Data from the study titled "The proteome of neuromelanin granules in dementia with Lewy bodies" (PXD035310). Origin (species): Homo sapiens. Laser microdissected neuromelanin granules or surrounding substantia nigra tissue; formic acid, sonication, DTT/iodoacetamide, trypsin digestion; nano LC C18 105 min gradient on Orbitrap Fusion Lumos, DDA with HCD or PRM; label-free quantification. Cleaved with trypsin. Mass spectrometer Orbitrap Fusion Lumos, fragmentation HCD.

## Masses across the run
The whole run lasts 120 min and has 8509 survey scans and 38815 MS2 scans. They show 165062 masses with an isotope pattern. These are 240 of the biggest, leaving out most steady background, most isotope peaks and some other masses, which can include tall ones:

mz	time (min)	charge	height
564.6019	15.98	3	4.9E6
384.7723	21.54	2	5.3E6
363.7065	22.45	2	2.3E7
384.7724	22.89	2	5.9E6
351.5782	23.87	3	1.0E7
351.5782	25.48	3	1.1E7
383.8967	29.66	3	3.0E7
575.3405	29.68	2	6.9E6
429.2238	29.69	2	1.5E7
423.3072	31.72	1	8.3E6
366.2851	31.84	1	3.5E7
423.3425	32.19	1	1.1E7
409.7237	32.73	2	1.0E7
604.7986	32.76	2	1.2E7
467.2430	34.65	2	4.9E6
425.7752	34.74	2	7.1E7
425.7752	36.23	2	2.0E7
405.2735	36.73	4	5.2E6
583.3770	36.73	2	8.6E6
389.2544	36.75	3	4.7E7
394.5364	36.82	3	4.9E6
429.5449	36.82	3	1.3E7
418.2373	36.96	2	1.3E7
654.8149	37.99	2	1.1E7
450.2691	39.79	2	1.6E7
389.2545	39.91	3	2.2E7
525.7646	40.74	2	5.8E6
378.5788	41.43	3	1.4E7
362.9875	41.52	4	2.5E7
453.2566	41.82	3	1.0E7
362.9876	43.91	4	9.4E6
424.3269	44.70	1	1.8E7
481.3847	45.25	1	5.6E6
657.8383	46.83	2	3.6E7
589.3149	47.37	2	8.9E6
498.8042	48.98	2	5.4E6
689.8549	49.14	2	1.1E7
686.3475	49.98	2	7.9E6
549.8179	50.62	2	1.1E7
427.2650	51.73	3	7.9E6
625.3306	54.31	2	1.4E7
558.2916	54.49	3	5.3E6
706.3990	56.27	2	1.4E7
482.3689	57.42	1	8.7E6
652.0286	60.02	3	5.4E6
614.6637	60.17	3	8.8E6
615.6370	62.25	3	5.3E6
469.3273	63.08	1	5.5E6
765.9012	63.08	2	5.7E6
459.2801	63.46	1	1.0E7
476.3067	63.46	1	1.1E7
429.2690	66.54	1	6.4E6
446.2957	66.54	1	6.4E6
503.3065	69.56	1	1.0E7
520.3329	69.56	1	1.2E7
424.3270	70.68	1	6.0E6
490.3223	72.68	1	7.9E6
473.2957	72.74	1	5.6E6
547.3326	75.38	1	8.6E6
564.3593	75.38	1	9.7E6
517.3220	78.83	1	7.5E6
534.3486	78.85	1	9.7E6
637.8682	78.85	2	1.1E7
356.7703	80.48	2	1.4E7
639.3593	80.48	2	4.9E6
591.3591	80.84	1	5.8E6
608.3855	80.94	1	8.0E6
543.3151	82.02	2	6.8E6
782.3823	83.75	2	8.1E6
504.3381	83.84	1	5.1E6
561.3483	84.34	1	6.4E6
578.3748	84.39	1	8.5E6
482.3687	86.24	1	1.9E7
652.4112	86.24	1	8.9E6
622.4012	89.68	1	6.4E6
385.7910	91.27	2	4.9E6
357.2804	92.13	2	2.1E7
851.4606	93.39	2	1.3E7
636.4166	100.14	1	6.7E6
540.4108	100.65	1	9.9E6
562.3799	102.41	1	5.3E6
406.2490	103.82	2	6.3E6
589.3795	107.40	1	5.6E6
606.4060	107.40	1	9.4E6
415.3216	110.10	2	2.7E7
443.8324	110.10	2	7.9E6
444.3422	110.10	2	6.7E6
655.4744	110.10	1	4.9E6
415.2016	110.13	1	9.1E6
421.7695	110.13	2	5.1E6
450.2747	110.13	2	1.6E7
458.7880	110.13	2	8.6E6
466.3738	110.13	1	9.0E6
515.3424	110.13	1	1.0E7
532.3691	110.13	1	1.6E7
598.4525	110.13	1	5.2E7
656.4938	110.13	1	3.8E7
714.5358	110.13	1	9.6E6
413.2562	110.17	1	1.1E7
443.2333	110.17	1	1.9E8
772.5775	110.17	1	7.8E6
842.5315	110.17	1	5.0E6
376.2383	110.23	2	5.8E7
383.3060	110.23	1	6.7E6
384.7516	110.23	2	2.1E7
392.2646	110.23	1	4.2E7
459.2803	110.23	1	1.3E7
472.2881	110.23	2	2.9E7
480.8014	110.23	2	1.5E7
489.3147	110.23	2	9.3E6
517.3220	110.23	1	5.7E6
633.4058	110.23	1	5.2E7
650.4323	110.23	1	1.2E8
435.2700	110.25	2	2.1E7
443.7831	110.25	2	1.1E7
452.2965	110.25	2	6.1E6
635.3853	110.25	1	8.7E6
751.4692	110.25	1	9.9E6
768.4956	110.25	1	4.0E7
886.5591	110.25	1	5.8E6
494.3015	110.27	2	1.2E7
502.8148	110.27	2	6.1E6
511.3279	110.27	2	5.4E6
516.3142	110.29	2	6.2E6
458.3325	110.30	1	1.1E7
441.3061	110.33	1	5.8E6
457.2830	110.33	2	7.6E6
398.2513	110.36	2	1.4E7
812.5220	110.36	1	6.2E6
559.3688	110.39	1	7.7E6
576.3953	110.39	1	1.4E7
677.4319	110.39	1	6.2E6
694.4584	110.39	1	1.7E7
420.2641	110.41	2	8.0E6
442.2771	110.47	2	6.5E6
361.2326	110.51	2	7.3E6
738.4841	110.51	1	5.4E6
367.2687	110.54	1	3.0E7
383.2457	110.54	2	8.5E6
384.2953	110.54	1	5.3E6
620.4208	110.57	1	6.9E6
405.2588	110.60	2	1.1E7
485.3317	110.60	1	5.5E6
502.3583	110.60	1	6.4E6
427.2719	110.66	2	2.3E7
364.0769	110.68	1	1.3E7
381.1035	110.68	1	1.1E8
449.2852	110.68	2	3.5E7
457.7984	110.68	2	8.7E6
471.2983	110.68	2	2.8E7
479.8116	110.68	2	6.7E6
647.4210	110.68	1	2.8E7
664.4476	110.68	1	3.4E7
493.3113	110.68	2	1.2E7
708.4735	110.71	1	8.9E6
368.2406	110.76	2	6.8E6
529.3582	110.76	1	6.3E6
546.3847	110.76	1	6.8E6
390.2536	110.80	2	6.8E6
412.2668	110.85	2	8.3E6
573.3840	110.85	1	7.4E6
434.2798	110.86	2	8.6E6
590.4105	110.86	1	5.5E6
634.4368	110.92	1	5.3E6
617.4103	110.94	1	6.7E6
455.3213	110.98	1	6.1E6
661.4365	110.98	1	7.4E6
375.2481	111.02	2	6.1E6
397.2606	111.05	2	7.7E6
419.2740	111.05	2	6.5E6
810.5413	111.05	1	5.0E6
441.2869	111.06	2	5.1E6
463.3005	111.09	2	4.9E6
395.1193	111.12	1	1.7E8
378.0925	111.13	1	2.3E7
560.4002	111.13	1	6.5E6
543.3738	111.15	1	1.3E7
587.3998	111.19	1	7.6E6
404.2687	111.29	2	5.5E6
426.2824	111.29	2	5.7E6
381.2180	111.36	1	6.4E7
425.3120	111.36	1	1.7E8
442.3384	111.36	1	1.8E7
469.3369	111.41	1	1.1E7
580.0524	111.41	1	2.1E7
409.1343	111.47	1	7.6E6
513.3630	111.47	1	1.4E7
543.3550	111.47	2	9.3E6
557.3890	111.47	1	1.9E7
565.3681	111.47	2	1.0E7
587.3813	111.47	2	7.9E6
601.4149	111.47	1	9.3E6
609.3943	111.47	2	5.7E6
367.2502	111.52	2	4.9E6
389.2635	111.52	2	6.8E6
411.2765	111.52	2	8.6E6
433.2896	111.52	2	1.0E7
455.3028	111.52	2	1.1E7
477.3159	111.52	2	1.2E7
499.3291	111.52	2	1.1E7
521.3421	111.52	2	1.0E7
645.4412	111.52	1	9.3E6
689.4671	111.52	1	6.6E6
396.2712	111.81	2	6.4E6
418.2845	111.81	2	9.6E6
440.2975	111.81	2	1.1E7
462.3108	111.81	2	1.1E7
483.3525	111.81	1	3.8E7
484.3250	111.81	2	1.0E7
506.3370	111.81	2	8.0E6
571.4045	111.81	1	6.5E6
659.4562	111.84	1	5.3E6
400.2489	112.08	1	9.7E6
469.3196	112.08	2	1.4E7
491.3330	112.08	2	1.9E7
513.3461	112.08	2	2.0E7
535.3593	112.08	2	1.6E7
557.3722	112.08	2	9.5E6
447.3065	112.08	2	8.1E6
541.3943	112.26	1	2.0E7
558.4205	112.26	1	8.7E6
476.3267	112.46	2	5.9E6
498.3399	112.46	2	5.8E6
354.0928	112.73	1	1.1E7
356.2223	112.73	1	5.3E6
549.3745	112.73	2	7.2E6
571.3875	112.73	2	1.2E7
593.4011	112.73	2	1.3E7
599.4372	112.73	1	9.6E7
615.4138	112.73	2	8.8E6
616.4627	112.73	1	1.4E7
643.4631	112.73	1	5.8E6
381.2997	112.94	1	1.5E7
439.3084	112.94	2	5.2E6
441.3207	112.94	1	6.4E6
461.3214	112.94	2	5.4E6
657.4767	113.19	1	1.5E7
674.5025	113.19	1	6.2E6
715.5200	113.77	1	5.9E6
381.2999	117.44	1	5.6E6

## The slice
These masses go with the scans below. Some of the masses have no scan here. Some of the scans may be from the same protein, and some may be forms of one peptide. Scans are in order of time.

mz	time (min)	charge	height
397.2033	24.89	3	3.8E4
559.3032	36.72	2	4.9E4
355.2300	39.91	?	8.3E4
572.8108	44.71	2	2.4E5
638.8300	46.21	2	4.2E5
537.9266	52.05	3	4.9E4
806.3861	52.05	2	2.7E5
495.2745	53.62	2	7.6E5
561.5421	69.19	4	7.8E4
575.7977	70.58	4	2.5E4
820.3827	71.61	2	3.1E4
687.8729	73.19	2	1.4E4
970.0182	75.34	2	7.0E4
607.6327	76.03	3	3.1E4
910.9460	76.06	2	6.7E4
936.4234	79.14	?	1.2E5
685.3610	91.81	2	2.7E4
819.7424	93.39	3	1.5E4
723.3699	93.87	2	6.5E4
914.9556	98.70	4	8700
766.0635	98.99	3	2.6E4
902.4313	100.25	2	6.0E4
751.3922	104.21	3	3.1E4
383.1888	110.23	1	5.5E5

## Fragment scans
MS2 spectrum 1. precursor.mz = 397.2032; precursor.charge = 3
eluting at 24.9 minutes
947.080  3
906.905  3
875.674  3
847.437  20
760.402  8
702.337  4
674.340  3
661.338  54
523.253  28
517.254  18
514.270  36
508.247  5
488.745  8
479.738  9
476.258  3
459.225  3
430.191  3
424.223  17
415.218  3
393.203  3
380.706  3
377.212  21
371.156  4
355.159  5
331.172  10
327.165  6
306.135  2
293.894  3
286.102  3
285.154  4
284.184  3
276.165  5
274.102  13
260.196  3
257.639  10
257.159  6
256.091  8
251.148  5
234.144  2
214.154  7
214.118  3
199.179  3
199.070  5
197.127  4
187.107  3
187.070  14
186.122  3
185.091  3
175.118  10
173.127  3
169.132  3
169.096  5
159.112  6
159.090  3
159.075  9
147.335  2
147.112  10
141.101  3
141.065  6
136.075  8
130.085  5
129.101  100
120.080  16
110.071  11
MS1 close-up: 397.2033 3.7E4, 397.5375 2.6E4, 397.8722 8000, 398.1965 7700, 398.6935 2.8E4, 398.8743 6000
Ions assigned: 175.118 y1 +R, 276.165 y2 +T, 377.212 y3 +T, 514.270 y4 +H, 257.639 y4(2+), 661.338 y5 +F, 331.172 y5(2+), 760.402 y6 +V, 380.706 y6(2+), 847.437 y7 +S, 424.223 y7(2+), 488.745 y8(2+) +E, 517.254 y9(2+) +G, 214.118 b2 +(cam)-VG, 430.191 b4 +ES, 508.247 b9(2+), 415.218 y7-H2O(2+), 479.738 y8-H2O(2+), 129.101 a1, 186.122 a2, 159.075 internal-GE-CO, 159.112 internal-SV-CO, 169.096 internal-SV-H2O, 187.070 internal-GE, 187.107 internal-SV, 256.091 internal-GES-H2O, 274.102 internal-GES, 110.071 imm. H, 120.080 imm. F
Assignment: (cam)-VGESVFHTTR
Confidence: 0.85
Other possibilities: none in contention
From: NADH dehydrogenase [ubiquinone] 1 alpha subcomplex subunit 13 (NDUFA13, Q9P0J0)

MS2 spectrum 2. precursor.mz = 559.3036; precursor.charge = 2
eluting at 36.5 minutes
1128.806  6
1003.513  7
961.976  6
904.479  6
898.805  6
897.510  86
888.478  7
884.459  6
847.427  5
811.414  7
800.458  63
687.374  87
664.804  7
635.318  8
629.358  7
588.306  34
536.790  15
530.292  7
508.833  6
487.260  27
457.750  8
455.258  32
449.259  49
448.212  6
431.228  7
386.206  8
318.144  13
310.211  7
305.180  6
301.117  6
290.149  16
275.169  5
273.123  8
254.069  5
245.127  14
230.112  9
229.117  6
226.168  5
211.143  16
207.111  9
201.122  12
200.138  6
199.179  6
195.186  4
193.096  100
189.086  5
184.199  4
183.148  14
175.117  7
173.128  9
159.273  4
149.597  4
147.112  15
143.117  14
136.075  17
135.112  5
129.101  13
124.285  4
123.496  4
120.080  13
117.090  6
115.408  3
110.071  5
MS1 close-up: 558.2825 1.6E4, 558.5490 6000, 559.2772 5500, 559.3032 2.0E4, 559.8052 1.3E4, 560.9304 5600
Ions assigned: 175.117 y1 +R, 487.260 y4 +PSQ, 588.306 y5 +T, 687.374 y6 +V, 800.458 y7 +I, 897.510 y8 +P, 449.259 y8(2+), 318.144 b2 +(cam)-YP, 431.228 b3 +I, 530.292 b4 +V, 193.096 a1, 290.149 a2, 173.128 internal-VT-CO, 183.148 internal-PI-CO, 201.122 internal-VT, 211.143 internal-PI, 310.211 internal-PIV, 136.075 imm. Y
Assignment: (cam)-YPIVTPSQR
Confidence: 0.80
Other possibilities: none in contention
From: Brevican core protein (BCAN, Q96GW7), if the peptide is right

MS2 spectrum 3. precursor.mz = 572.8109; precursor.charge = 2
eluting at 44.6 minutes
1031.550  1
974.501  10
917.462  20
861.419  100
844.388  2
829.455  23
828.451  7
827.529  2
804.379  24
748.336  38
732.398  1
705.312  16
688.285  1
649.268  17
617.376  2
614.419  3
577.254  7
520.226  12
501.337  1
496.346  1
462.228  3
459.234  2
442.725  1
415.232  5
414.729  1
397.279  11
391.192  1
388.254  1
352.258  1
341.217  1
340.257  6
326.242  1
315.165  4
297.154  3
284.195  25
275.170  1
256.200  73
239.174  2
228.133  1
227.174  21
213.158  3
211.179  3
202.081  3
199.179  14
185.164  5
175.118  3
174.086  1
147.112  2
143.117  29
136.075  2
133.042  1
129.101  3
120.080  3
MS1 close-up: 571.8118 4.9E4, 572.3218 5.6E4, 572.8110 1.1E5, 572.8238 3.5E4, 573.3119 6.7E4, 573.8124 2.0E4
Ions assigned: 175.118 y1 +R, 520.226 y4 +GC(cam)Q, 649.268 y5 +E, 748.336 y6 +V, 861.419 y7 +I, 974.501 y8 +I, 284.195 b2 +(cam)-LI, 397.279 b3 +I, 496.346 b4 +V, 844.388 y7-NH3, 143.117 a1, 256.200 a2, 185.164 internal-IV-CO, 199.179 internal-II-CO, 213.158 internal-IV, 227.174 internal-II, 326.242 internal-IIV, 133.042 imm. C(cam)
Assignment: (cam)-LIIVEGC(cam)QR
Confidence: 0.70
Other possibilities: none in contention
From: Sodium/potassium-transporting ATPase subunit alpha-3 (ATP1A3, P13637) (or a close relative), if the peptide is right

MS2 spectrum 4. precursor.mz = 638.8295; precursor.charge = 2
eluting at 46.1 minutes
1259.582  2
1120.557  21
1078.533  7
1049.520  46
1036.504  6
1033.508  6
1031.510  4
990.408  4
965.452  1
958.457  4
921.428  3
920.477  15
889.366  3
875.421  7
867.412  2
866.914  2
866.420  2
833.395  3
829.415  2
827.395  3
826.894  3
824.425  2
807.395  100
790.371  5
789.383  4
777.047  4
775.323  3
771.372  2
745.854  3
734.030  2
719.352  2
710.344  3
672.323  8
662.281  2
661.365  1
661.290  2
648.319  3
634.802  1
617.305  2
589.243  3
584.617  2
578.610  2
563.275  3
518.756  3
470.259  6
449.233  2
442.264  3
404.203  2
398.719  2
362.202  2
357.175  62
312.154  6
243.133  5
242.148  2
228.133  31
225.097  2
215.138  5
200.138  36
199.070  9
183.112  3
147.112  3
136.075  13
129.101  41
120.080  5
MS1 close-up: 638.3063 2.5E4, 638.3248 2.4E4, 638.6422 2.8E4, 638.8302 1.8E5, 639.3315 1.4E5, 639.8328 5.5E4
Ions assigned: 147.112 y1 +K, 362.202 y3 +TN, 449.233 y4 +S, 563.275 y5 +N, 710.344 y6 +F, 807.395 y7 +P, 404.203 y7(2+), 920.477 y8 +I, 1049.520 y9 +E, 1120.557 y10 +A, 228.133 b2 +(cam)-VA, 357.175 b3 +E, 470.259 b4 +I, 789.383 y7-H2O, 790.371 y7-NH3, 1031.510 y9-H2O, 129.101 a1, 200.138 a2, 442.264 a4, 215.138 internal-EI-CO, 243.133 internal-EI, 661.290 internal-PFNSTN, 120.080 imm. F
Assignment: (cam)-VAEIPFNSTNK
Confidence: 0.85
Other possibilities: none in contention
From: Sodium/potassium-transporting ATPase subunit alpha-3 (ATP1A3, P13637) (or a close relative)

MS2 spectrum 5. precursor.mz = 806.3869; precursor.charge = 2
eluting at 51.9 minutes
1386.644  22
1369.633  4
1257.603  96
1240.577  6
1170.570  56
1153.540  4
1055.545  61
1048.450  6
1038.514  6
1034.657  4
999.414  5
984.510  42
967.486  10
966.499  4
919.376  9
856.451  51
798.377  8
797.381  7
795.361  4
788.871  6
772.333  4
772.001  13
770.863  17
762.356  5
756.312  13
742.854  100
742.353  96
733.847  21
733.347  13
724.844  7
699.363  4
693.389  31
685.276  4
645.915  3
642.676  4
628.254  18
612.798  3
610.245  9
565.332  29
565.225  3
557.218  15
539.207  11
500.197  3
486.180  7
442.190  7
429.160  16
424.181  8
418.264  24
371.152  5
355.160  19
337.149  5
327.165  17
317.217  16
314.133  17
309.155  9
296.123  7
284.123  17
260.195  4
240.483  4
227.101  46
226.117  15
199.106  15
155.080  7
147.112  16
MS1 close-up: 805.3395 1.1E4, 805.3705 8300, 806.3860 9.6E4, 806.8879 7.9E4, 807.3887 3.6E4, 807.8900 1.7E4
Ions assigned: 147.112 y1 +K, 260.195 y2 +I, 317.217 y3 +G, 418.264 y4 +T, 565.332 y5 +F, 693.389 y6 +Q, 856.451 y7 +Y, 984.510 y8 +Q, 1055.545 y9 +A, 1170.570 y10 +D, 1257.603 y11 +S, 1386.644 y12 +E, 742.353 y13(2+) +P, 770.863 y14(2+) +G, 226.117 b3 +AGP, 355.160 b4 +E, 442.190 b5 +S, 557.218 b6 +D, 628.254 b7 +A, 756.312 b8 +Q, 919.376 b9 +Y, 966.499 y8-H2O, 967.486 y8-NH3, 1038.514 y9-NH3, 1153.540 y10-NH3, 1240.577 y11-NH3, 733.347 y13-H2O(2+), 762.356 y14-NH3(2+), 337.149 b4-H2O, 424.181 b5-H2O, 539.207 b6-H2O, 610.245 b7-H2O, 327.165 a4, 797.381 precursor-H2O(2+), 155.080 internal-GP, 199.106 internal-PE-CO, 227.101 internal-PE, 284.123 internal-GPE, 296.123 internal-PES-H2O, 314.133 internal-PES, 371.152 internal-GPES, 429.160 internal-PESD, 500.197 internal-PESDA, 733.847 y13-H2O(2+) M+1, 742.854 y13(2+) M+1
Assignment: AGPESDAQYQFTGIK
Confidence: 0.99
Other possibilities: none in contention
From: ATP synthase F(0) complex subunit k, mitochondrial (ATP5MK, Q96IX5)

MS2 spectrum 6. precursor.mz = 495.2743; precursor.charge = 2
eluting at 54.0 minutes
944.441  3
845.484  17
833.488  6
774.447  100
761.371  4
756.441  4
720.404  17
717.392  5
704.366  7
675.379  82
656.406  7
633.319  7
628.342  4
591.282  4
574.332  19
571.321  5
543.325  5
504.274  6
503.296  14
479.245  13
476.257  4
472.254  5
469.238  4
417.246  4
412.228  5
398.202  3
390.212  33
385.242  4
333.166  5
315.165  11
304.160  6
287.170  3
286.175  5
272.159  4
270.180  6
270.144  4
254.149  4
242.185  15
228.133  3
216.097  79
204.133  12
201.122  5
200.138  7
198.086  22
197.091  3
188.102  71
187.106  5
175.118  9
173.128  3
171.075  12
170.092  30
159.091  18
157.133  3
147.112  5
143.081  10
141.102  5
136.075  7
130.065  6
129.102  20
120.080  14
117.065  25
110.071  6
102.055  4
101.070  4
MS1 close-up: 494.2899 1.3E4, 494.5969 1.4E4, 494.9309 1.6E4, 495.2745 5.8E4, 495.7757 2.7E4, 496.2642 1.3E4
Ions assigned: 175.118 y1 +R, 574.332 y5, 675.379 y6 +T, 774.447 y7 +V, 216.097 b2 +NT, 315.165 b3 +V, 756.441 y7-H2O, 198.086 b2-H2O, 398.202 b4-H2O, 188.102 a2, 287.170 a3, 173.128 internal-TV-CO, 201.122 internal-TV, 254.149 internal-ALS-H2O, 272.159 internal-ALS, 101.070 imm. Q
Assignment: NTVTQALSR
Confidence: 0.35
Other possibilities: none in contention
From: Cortactin-binding protein 2 (CTTNBP2, Q8WZ74), if the peptide is right

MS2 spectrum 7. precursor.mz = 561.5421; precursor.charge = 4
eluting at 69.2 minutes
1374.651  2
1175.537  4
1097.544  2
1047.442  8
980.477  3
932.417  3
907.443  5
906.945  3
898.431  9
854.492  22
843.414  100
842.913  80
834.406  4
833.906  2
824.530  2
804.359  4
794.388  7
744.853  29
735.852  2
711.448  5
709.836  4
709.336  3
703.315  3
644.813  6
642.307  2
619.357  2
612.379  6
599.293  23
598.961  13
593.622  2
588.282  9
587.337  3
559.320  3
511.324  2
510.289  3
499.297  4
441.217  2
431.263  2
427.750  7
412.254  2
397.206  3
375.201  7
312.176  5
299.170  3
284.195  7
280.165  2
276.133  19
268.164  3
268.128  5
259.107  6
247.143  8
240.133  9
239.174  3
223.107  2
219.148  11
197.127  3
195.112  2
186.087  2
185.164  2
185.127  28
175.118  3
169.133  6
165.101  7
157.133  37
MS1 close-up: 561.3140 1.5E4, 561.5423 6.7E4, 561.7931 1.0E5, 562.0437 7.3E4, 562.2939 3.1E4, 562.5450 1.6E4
Ions assigned: 175.118 y1 +R, 312.176 y2 +H, 441.217 y3 +E, 588.282 y4 +F, 703.315 y5 +D, 804.359 y6 +T, 932.417 y7 +Q, 1047.442 y8 +D, 1175.537 y9 +K, 644.813 y10(2+) +L, 709.336 y11(2+) +E, 744.853 y12(2+) +A, 794.388 y13(2+) +V, 842.913 y14(2+) +P, 906.945 y15(2+) +Q, 980.477 y16(2+) +F, 185.127 b2 +AL, 284.195 b3 +V, 431.263 b4 +F, 559.320 b5 +Q, 735.852 y12-H2O(2+), 833.906 y14-H2O(2+), 834.406 y14-NH3(2+), 898.431 y15-NH3(2+), 157.133 a2, 169.133 internal-PV-CO, 197.127 internal-PV, 219.148 internal-VF-CO, 247.143 internal-VF, 268.164 internal-PVA, 276.133 internal-FQ, 375.201 internal-VFQ, 397.206 internal-PVAE, 510.289 internal-PVAEL, 709.836 y11(2+) M+1, 843.414 y14(2+) M+1, 907.443 y15(2+) M+1
Assignment: ALVFQPVAELKDQTDFEHR
Confidence: 0.99
Other possibilities: none in contention
From: ATP-dependent 6-phosphofructokinase, muscle type (PFKM, P08237)

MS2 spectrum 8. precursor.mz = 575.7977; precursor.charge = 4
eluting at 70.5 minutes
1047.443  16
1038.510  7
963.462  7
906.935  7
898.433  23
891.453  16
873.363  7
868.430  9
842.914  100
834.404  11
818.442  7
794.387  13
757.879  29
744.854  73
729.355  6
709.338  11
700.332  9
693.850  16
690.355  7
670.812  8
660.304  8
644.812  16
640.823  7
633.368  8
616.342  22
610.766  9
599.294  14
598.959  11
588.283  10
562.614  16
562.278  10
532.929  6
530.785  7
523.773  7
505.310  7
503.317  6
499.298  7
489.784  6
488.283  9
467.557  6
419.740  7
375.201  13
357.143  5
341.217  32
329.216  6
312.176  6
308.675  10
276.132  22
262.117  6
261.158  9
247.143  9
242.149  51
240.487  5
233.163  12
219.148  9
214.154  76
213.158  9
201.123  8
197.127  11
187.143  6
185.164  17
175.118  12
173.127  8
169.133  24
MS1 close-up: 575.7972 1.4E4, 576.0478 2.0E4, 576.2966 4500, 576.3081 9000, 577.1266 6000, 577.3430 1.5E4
Compared with scan 7, the neutral mass is about 57.02 Da heavier. The peaks in common include that scan's y4, y8, y10(2+), y11(2+), y12(2+), y13(2+), y14(2+) and y15(2+). Moved by the same mass: that scan's b2 to 242.149, b3 to 341.217, b4 to 488.283, b5 to 616.342.
Ions assigned: 175.118 y1 +R, 312.176 y2 +H, 588.283 y4 +FE, 1047.443 y8, 644.812 y10(2+) +LK, 709.338 y11(2+) +E, 744.854 y12(2+) +A, 794.387 y13(2+) +V, 842.914 y14(2+) +P, 562.278 y14(3+), 906.935 y15(2+) +Q, 242.149 b2 +(cam)-AL, 341.217 b3 +V, 488.283 b4 +F, 616.342 b5 +Q, 700.332 y11-H2O(2+), 834.404 y14-NH3(2+), 898.433 y15-NH3(2+), 214.154 a2, 169.133 internal-PV-CO, 185.164 internal-LV-CO, 197.127 internal-PV, 213.158 internal-LV, 219.148 internal-VF-CO, 247.143 internal-VF, 276.132 internal-FQ, 375.201 internal-VFQ, 562.614 y14(3+) M+1
Assignment: (cam)-ALVFQPVAELKDQTDFEHR
Confidence: 0.65
Other possibilities: none in contention
From: ATP-dependent 6-phosphofructokinase, muscle type (PFKM, P08237), if the peptide is right

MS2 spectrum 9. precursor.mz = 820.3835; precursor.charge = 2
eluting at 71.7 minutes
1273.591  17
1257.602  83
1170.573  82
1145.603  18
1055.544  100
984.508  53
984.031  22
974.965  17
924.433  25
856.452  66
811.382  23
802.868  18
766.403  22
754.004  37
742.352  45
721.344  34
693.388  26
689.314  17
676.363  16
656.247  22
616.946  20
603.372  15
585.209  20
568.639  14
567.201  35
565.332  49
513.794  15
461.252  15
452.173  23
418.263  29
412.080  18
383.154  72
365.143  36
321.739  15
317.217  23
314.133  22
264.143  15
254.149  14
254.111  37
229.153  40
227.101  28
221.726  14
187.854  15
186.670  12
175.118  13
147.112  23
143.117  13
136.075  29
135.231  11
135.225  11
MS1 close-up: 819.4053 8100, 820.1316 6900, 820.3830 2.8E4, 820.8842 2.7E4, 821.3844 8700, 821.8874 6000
Relative to scan 5, this peptide measures about 27.99 Da heavier. Recurring here: scan 5's y5, y6, y7, y8, y9, y10, y11 and y13(2+). Shifted by that mass: scan 5's b3 to 254.111, b4 to 383.154, b6 to 585.209, b7 to 656.247.
Ions assigned: 147.112 y1 +K, 317.217 y3 +GI, 418.263 y4 +T, 565.332 y5 +F, 693.388 y6 +Q, 856.452 y7 +Y, 984.508 y8 +Q, 1055.544 y9 +A, 1170.573 y10 +D, 1257.602 y11 +S, 742.352 y13(2+) +PE, 254.111 b3 +(fo)-AGP, 383.154 b4 +E, 585.209 b6 +SD, 656.247 b7 +A, 676.363 y6-NH3, 365.143 b4-H2O, 452.173 b5-H2O, 567.201 b6-H2O, 227.101 internal-PE, 314.133 internal-PES, 136.075 imm. Y
Assignment: (fo)-AGPESDAQYQFTGIK
Confidence: 0.90
Other possibilities: none in contention
From: ATP synthase F(0) complex subunit k, mitochondrial (ATP5MK, Q96IX5)

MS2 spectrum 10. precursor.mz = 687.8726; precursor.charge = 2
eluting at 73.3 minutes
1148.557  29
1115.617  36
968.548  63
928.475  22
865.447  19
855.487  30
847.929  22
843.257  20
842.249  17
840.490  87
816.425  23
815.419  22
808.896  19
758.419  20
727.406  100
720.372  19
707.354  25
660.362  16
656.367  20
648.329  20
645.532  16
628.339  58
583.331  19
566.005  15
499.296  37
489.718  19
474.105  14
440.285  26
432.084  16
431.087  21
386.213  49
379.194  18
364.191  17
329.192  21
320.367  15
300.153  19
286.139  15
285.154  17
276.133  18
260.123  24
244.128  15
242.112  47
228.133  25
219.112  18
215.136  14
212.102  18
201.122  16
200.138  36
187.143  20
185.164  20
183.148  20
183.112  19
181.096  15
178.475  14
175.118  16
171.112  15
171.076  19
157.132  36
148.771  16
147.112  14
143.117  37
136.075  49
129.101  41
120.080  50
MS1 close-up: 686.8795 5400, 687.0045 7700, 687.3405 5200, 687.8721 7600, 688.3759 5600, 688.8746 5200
Ions assigned: 175.118 y1 +R, 329.192 y3 +PG, 386.213 y4 +G, 499.296 y5 +L, 628.339 y6 +E, 727.406 y7 +V, 840.490 y8 +L, 968.548 y9 +Q, 1115.617 y10 +F, 260.123 b3 +STA, 648.329 b6 +FQL, 171.076 b2-H2O, 242.112 b3-H2O, 212.102 internal-GPG, 300.153 internal-ELG, 120.080 imm. F
Assignment: STAFQLVELGPGR
Confidence: 0.99
Other possibilities: none in contention
From: Protein arginine methyltransferase NDUFAF7, mitochondrial (NDUFAF7, Q7L592)

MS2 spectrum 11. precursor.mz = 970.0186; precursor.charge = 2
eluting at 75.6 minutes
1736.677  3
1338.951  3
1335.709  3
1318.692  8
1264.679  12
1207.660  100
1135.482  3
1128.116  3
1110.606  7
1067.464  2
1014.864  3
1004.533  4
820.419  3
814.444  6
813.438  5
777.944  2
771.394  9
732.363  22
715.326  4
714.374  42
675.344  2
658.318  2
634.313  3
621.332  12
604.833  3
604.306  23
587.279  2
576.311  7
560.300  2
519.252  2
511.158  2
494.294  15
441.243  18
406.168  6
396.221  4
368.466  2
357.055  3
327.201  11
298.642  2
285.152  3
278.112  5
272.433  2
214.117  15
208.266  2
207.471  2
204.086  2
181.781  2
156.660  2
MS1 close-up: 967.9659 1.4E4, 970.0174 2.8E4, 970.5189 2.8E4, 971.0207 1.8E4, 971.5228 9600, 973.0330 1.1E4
Ions assigned: 604.306 y5, 732.363 y6 +Q, 1207.660 b10, 1335.709 b11 +Q, 587.279 y5-NH3, 714.374 y6-H2O, 1318.692 b11-NH3
Assignment: VRLC(cam)DLLSHLQRSGER
Confidence: 0.60
Other possibilities: none in contention
From: Caspase recruitment domain-containing protein 19 (CARD19, Q96LW7), if the peptide is right

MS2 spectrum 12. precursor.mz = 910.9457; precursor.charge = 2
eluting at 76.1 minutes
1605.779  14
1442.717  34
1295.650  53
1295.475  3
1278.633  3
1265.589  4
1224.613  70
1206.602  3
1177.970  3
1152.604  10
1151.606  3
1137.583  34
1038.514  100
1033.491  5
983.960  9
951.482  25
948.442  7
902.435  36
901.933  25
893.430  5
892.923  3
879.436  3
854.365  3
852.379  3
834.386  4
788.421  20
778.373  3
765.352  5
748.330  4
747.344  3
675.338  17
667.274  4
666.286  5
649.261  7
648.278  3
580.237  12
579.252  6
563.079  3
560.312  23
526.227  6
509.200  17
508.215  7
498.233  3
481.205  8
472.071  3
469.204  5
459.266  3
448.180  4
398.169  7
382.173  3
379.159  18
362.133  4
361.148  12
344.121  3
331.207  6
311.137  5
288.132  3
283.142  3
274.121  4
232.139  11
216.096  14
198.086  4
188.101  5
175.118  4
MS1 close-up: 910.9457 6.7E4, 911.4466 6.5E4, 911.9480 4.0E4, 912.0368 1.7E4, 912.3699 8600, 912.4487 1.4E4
Ions assigned: 175.118 y1 +R, 232.139 y2 +G, 331.207 y3 +V, 459.266 y4 +Q, 560.312 y5 +T, 675.338 y6 +D, 788.421 y7 +L, 951.482 y8 +Y, 1038.514 y9 +S, 1137.583 y10 +V, 1224.613 y11 +S, 1295.650 y12 +A, 1442.717 y13 +F, 1605.779 y14 +Y, 216.096 b2 +QS, 379.159 b3 +Y, 526.227 b4 +F, 1206.602 y11-H2O, 1278.633 y12-NH3, 198.086 b2-H2O, 361.148 b3-H2O, 362.133 b3-NH3, 508.215 b4-H2O, 509.200 b4-NH3, 579.252 b5-H2O, 580.237 b5-NH3, 666.286 b6-H2O, 667.274 b6-NH3, 765.352 b7-H2O, 852.379 b8-H2O, 188.101 a2, 498.233 a4, 901.933 precursor-H2O(2+), 283.142 internal-YF-CO, 311.137 internal-YF, 382.173 internal-YFA, 398.169 internal-SYF, 469.204 internal-SYFA, 902.435 precursor-H2O(2+) M+1
Assignment: QSYFASVSYLDTQVGR
Confidence: 0.99
Other possibilities: none in contention
From: Iduronate 2-sulfatase (IDS, P22304)

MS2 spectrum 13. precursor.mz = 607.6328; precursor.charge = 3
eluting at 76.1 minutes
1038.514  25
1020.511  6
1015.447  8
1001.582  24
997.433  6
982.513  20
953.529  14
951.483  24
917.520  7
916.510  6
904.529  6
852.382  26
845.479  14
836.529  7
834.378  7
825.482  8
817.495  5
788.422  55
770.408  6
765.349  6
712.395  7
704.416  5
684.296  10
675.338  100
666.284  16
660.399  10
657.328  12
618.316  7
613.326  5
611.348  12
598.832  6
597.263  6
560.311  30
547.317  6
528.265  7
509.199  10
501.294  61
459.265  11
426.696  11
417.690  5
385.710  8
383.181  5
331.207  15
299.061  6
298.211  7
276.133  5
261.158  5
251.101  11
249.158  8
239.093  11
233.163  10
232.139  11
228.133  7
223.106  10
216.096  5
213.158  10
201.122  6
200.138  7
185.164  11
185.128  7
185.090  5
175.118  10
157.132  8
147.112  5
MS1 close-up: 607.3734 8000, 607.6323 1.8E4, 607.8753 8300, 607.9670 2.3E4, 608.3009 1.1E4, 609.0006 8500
Same neutral mass as scan 12, in a different charge state and at about the same time. Recurring here: scan 12's y2, y3, y4, y5, y6, y7, y8 and y9.
Ions assigned: 175.118 y1 +R, 232.139 y2 +G, 331.207 y3 +V, 459.265 y4 +Q, 560.311 y5 +T, 675.338 y6 +D, 788.422 y7 +L, 951.483 y8 +Y, 1038.514 y9 +S, 216.096 b2 +QS, 597.263 b5 +YFA, 684.296 b6 +S, 657.328 y6-H2O, 770.408 y7-H2O, 385.710 y7-H2O(2+), 1020.511 y9-H2O, 509.199 b4-NH3, 666.284 b6-H2O, 765.349 b7-H2O, 852.382 b8-H2O, 1015.447 b9-H2O, 200.138 internal-QV-CO, 223.106 internal-SY-CO, 228.133 internal-QV, 251.101 internal-SY
Assignment: QSYFASVSYLDTQVGR
Confidence: 0.99
Other possibilities: none in contention
From: Iduronate 2-sulfatase (IDS, P22304)
Probable second peptide in the scan: ALLANALTSALR [z=2] - 185.128 b2, 298.211 b3, 547.317 y5, 660.399 y6, 845.479 y8, 916.510 y9

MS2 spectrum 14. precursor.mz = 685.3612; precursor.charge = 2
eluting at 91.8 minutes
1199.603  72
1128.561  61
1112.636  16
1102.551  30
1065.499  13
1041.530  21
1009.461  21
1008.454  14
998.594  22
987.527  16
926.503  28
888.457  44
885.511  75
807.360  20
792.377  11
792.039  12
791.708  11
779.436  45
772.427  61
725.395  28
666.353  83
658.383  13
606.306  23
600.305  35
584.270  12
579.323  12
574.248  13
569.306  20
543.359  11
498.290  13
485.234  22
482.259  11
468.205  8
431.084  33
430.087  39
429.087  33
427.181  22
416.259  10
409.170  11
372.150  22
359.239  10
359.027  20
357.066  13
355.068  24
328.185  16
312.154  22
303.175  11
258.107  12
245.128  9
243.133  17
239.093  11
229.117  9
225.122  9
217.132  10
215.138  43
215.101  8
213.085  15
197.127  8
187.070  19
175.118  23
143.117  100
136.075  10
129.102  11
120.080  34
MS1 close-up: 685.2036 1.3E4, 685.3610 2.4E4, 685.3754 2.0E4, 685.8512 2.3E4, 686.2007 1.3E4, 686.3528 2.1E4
Ions assigned: 569.306 y4, 725.395 y6 +GV, 888.457 y7 +Y, 987.527 y8 +V, 1102.551 y9 +D, 1199.603 y10 +P, 600.305 y10(2+), 482.259 b4, 129.102 y1-H2O, 143.117 a1, 312.154 internal-PDV, 120.080 imm. F, 136.075 imm. Y
Assignment: (cam)-LPDVYGVFQFK
Confidence: 0.90
Other possibilities: none in contention
From: Dolichyl-diphosphooligosaccharide--protein glycosyltransferase 48 kDa subunit (DDOST, P39656)

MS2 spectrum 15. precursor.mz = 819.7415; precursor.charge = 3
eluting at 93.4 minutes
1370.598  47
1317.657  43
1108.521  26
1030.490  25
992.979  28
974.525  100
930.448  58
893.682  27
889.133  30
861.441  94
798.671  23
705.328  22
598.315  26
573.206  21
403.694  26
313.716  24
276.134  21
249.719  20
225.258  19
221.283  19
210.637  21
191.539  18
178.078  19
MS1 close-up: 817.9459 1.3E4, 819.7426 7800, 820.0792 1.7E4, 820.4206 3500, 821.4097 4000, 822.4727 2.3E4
Ions assigned: 861.441 y7, 974.525 y8 +I, 1317.657 y11 +DDI, 930.448 y16(2+), 598.315 b7, 1370.598 b14
Assignment: LGAGDAIAEENVDDIISTEFIHK
Confidence: 0.90
Other possibilities: none in contention
From: Mitoguardin 1 (MIGA1, Q8NAN2)

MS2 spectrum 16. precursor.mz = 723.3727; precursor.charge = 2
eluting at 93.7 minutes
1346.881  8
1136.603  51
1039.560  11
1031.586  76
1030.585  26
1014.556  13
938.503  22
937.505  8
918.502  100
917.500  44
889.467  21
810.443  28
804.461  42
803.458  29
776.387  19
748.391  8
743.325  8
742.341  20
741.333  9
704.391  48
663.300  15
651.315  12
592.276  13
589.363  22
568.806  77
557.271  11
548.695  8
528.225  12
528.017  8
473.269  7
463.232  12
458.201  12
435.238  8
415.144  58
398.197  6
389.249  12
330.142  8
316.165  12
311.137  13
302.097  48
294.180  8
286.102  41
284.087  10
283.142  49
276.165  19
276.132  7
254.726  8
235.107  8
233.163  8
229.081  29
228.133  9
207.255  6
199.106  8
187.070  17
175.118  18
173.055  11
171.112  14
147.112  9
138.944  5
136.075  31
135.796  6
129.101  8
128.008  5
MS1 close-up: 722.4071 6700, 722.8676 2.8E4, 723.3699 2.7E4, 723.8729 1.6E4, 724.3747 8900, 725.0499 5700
Ions assigned: 175.118 y1 +R, 663.300 y6, 776.387 y7 +L, 889.467 y8 +I, 330.142 b3 +(pyro)-QAF, 458.201 b4 +Q, 557.271 b5 +V
Assignment: (pyro)-QAFQVILSESANR
Confidence: 0.90
Other possibilities: none in contention
From: Mitoguardin 1 (MIGA1, Q8NAN2)

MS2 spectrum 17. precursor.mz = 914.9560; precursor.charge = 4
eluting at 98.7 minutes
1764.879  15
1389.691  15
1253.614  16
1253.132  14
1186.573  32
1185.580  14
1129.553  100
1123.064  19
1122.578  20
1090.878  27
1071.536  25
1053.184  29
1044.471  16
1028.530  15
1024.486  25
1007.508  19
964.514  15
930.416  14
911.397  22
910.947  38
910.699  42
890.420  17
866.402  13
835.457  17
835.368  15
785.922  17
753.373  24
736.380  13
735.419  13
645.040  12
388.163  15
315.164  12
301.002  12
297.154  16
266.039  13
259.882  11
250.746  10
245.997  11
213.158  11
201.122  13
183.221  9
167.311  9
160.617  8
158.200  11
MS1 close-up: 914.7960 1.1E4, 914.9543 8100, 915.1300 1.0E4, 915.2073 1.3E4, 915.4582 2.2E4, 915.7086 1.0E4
Ions assigned: 835.457 y7, 1071.536 y18(2+), 1253.132 y21(2+) +DFT, 1764.879 y30(2+), 388.163 b3 +(cam)-AC(cam)V, 911.397 b8, 1024.486 b9 +L, 866.402 b15(2+), 930.416 b16(2+) +Q, 1044.471 b18(2+) +ID, 1186.573 y20-H2O(2+), 910.699 precursor-NH3(4+), 910.947 precursor-NH3(4+) M+1
Assignment: (cam)-AC(cam)VIHGTDLKDFTSEQIDEILQNHTEIVFAR
Confidence: 0.30
Other possibilities: none in contention
From: Sodium/potassium-transporting ATPase subunit alpha-3 (ATP1A3, P13637), if the peptide is right

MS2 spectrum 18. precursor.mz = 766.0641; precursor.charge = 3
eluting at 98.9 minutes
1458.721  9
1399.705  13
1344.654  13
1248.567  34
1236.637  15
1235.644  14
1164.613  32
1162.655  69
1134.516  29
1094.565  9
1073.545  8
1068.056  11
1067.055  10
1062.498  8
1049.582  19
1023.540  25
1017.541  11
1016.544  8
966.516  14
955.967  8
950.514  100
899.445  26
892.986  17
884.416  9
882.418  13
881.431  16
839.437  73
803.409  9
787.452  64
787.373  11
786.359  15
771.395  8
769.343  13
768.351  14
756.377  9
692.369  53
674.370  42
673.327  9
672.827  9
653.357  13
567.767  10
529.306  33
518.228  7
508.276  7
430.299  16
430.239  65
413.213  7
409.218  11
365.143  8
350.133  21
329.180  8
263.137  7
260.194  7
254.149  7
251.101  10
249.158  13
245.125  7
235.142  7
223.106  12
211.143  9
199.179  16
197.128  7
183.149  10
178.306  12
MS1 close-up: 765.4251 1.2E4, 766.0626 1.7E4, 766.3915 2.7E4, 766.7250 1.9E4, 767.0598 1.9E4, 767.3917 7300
Ions assigned: 430.239 y4, 529.306 y5 +V, 692.369 y6 +Y, 839.437 y7 +F, 1162.655 y10 +PLI, 892.986 y16(2+), 966.516 y17(2+) +F, 1023.540 y18(2+) +N, 1067.055 y19(2+) +S, 251.101 b2 +YS, 365.143 b3 +N, 518.228 b9(2+), 1134.516 b10 +V, 567.767 b10(2+), 1344.654 b12 +PL, 672.827 b12(2+), 413.213 y4-NH3, 223.106 a2, 183.149 internal-PL-CO, 197.128 internal-VP, 211.143 internal-PL, 235.142 internal-YV-CO, 254.149 internal-VPG, 263.137 internal-YV, 409.218 internal-VATH, 673.327 b12(2+) M+1
Assignment: YSNFDVATHVPLIFYVPGRT
Confidence: 0.99
Other possibilities: none in contention
From: Iduronate 2-sulfatase (IDS, P22304)

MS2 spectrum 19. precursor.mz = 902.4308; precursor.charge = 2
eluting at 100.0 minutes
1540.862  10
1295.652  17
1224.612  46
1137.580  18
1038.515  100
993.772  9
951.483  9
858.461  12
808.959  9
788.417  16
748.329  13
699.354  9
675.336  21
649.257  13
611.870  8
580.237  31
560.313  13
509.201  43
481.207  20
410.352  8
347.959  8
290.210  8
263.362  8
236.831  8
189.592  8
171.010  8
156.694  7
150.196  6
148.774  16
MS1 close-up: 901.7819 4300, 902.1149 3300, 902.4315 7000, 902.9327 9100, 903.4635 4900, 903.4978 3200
Relative to scan 13, this peptide measures about 17.03 Da lighter. Recurring here: that scan's y5, y6, y7, y8 and y9. Shifted by that mass: scan 13's b5 to 580.237.
Ions assigned: 560.313 y5, 675.336 y6 +D, 788.417 y7 +L, 951.483 y8 +Y, 1038.515 y9 +S, 1137.580 y10 +V, 1224.612 y11 +S, 1295.652 y12 +A, 509.201 b4, 580.237 b5 +A, 649.257 b6-H2O, 748.329 b7-H2O, 481.207 a4
Assignment: (pyro)-QSYFASVSYLDTQVGR
Confidence: 0.99
Other possibilities: none in contention
From: Iduronate 2-sulfatase (IDS, P22304)

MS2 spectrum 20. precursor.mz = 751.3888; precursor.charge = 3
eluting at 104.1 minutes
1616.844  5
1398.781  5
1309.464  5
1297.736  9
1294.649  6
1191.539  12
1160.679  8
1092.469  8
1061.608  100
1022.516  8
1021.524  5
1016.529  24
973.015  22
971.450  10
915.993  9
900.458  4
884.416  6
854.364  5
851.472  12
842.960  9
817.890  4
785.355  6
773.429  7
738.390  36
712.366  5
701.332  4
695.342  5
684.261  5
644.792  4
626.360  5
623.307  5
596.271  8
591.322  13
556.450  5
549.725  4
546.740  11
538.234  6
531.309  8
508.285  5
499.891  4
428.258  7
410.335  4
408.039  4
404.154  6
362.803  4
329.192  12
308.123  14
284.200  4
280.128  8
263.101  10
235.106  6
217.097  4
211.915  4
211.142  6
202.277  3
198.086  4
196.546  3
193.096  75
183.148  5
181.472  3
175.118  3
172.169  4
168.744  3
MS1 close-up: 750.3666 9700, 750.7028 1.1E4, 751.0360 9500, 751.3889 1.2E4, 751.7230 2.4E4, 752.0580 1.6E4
Ions assigned: 175.118 y1 +R, 329.192 y3 +PG, 428.258 y4 +V, 591.322 y5 +Y, 738.390 y6 +F, 851.472 y7 +I, 1061.608 y9 +PL, 531.309 y9(2+), 1160.679 y10 +V, 1297.736 y11 +H, 1398.781 y12 +T, 915.993 y16(2+), 973.015 y17(2+) +N, 1016.529 y18(2+) +S, 308.123 b2 +(cam)-YS, 684.261 b5 +NFD, 854.364 b7 +VA, 1092.469 b9 +TH, 546.740 b9(2+), 1191.539 b10 +V, 596.271 b10(2+), 644.792 b11(2+) +P, 404.154 b3-H2O, 193.096 a1, 280.128 a2, 183.148 internal-PL-CO, 211.142 internal-PL, 235.106 internal-FD-CO, 263.101 internal-FD
Assignment: (cam)-YSNFDVATHVPLIFYVPGR
Confidence: 0.70
Other possibilities: none in contention
From: Iduronate 2-sulfatase (IDS, P22304), if the peptide is right

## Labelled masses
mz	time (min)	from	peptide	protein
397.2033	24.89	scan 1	(cam)-VGESVFHTTR	NDUFA13
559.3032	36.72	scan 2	(cam)-YPIVTPSQR (uncertain)	BCAN, if the peptide is right
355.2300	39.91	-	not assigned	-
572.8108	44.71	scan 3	(cam)-LIIVEGC(cam)QR (uncertain)	ATP1A3 (or a close relative), if the peptide is right
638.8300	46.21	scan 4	(cam)-VAEIPFNSTNK	ATP1A3 (or a close relative)
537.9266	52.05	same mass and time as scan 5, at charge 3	AGPESDAQYQFTGIK	ATP5MK
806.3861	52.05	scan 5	AGPESDAQYQFTGIK	ATP5MK
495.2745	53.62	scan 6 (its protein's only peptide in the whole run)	NTVTQALSR (only a guess)	CTTNBP2, if the peptide is right (rests on one peptide)
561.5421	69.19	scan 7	ALVFQPVAELKDQTDFEHR	PFKM
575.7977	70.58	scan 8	(cam)-ALVFQPVAELKDQTDFEHR (uncertain)	PFKM, if the peptide is right
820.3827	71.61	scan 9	(fo)-AGPESDAQYQFTGIK	ATP5MK
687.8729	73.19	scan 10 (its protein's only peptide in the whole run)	STAFQLVELGPGR	NDUFAF7 (rests on one peptide)
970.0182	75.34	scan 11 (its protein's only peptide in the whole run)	VRLC(cam)DLLSHLQRSGER (uncertain)	CARD19, if the peptide is right (rests on one peptide)
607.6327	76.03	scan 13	QSYFASVSYLDTQVGR	IDS
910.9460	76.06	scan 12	QSYFASVSYLDTQVGR	IDS
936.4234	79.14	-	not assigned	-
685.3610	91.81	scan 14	(cam)-LPDVYGVFQFK	DDOST
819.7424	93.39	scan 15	LGAGDAIAEENVDDIISTEFIHK	MIGA1
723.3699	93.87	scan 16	(pyro)-QAFQVILSESANR	MIGA1
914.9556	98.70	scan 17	(cam)-AC(cam)VIHGTDLKDFTSEQIDEILQNHTEIVFAR (only a guess)	ATP1A3, if the peptide is right
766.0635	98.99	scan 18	YSNFDVATHVPLIFYVPGRT	IDS
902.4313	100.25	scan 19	(pyro)-QSYFASVSYLDTQVGR	IDS
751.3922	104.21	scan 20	(cam)-YSNFDVATHVPLIFYVPGR (uncertain)	IDS, if the peptide is right
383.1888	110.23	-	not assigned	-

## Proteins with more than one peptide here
- Scans 12, 13, 18 and 19: 2 peptides of Iduronate 2-sulfatase (IDS, P22304). These scans cover residues 298-313 and 348-367 of its 550 residues. Scan 20 may belong here too.
- Scans 15 and 16: 2 peptides of Mitoguardin 1 (MIGA1, Q8NAN2). These scans cover residues 245-267 and 393-405 of its 632 residues.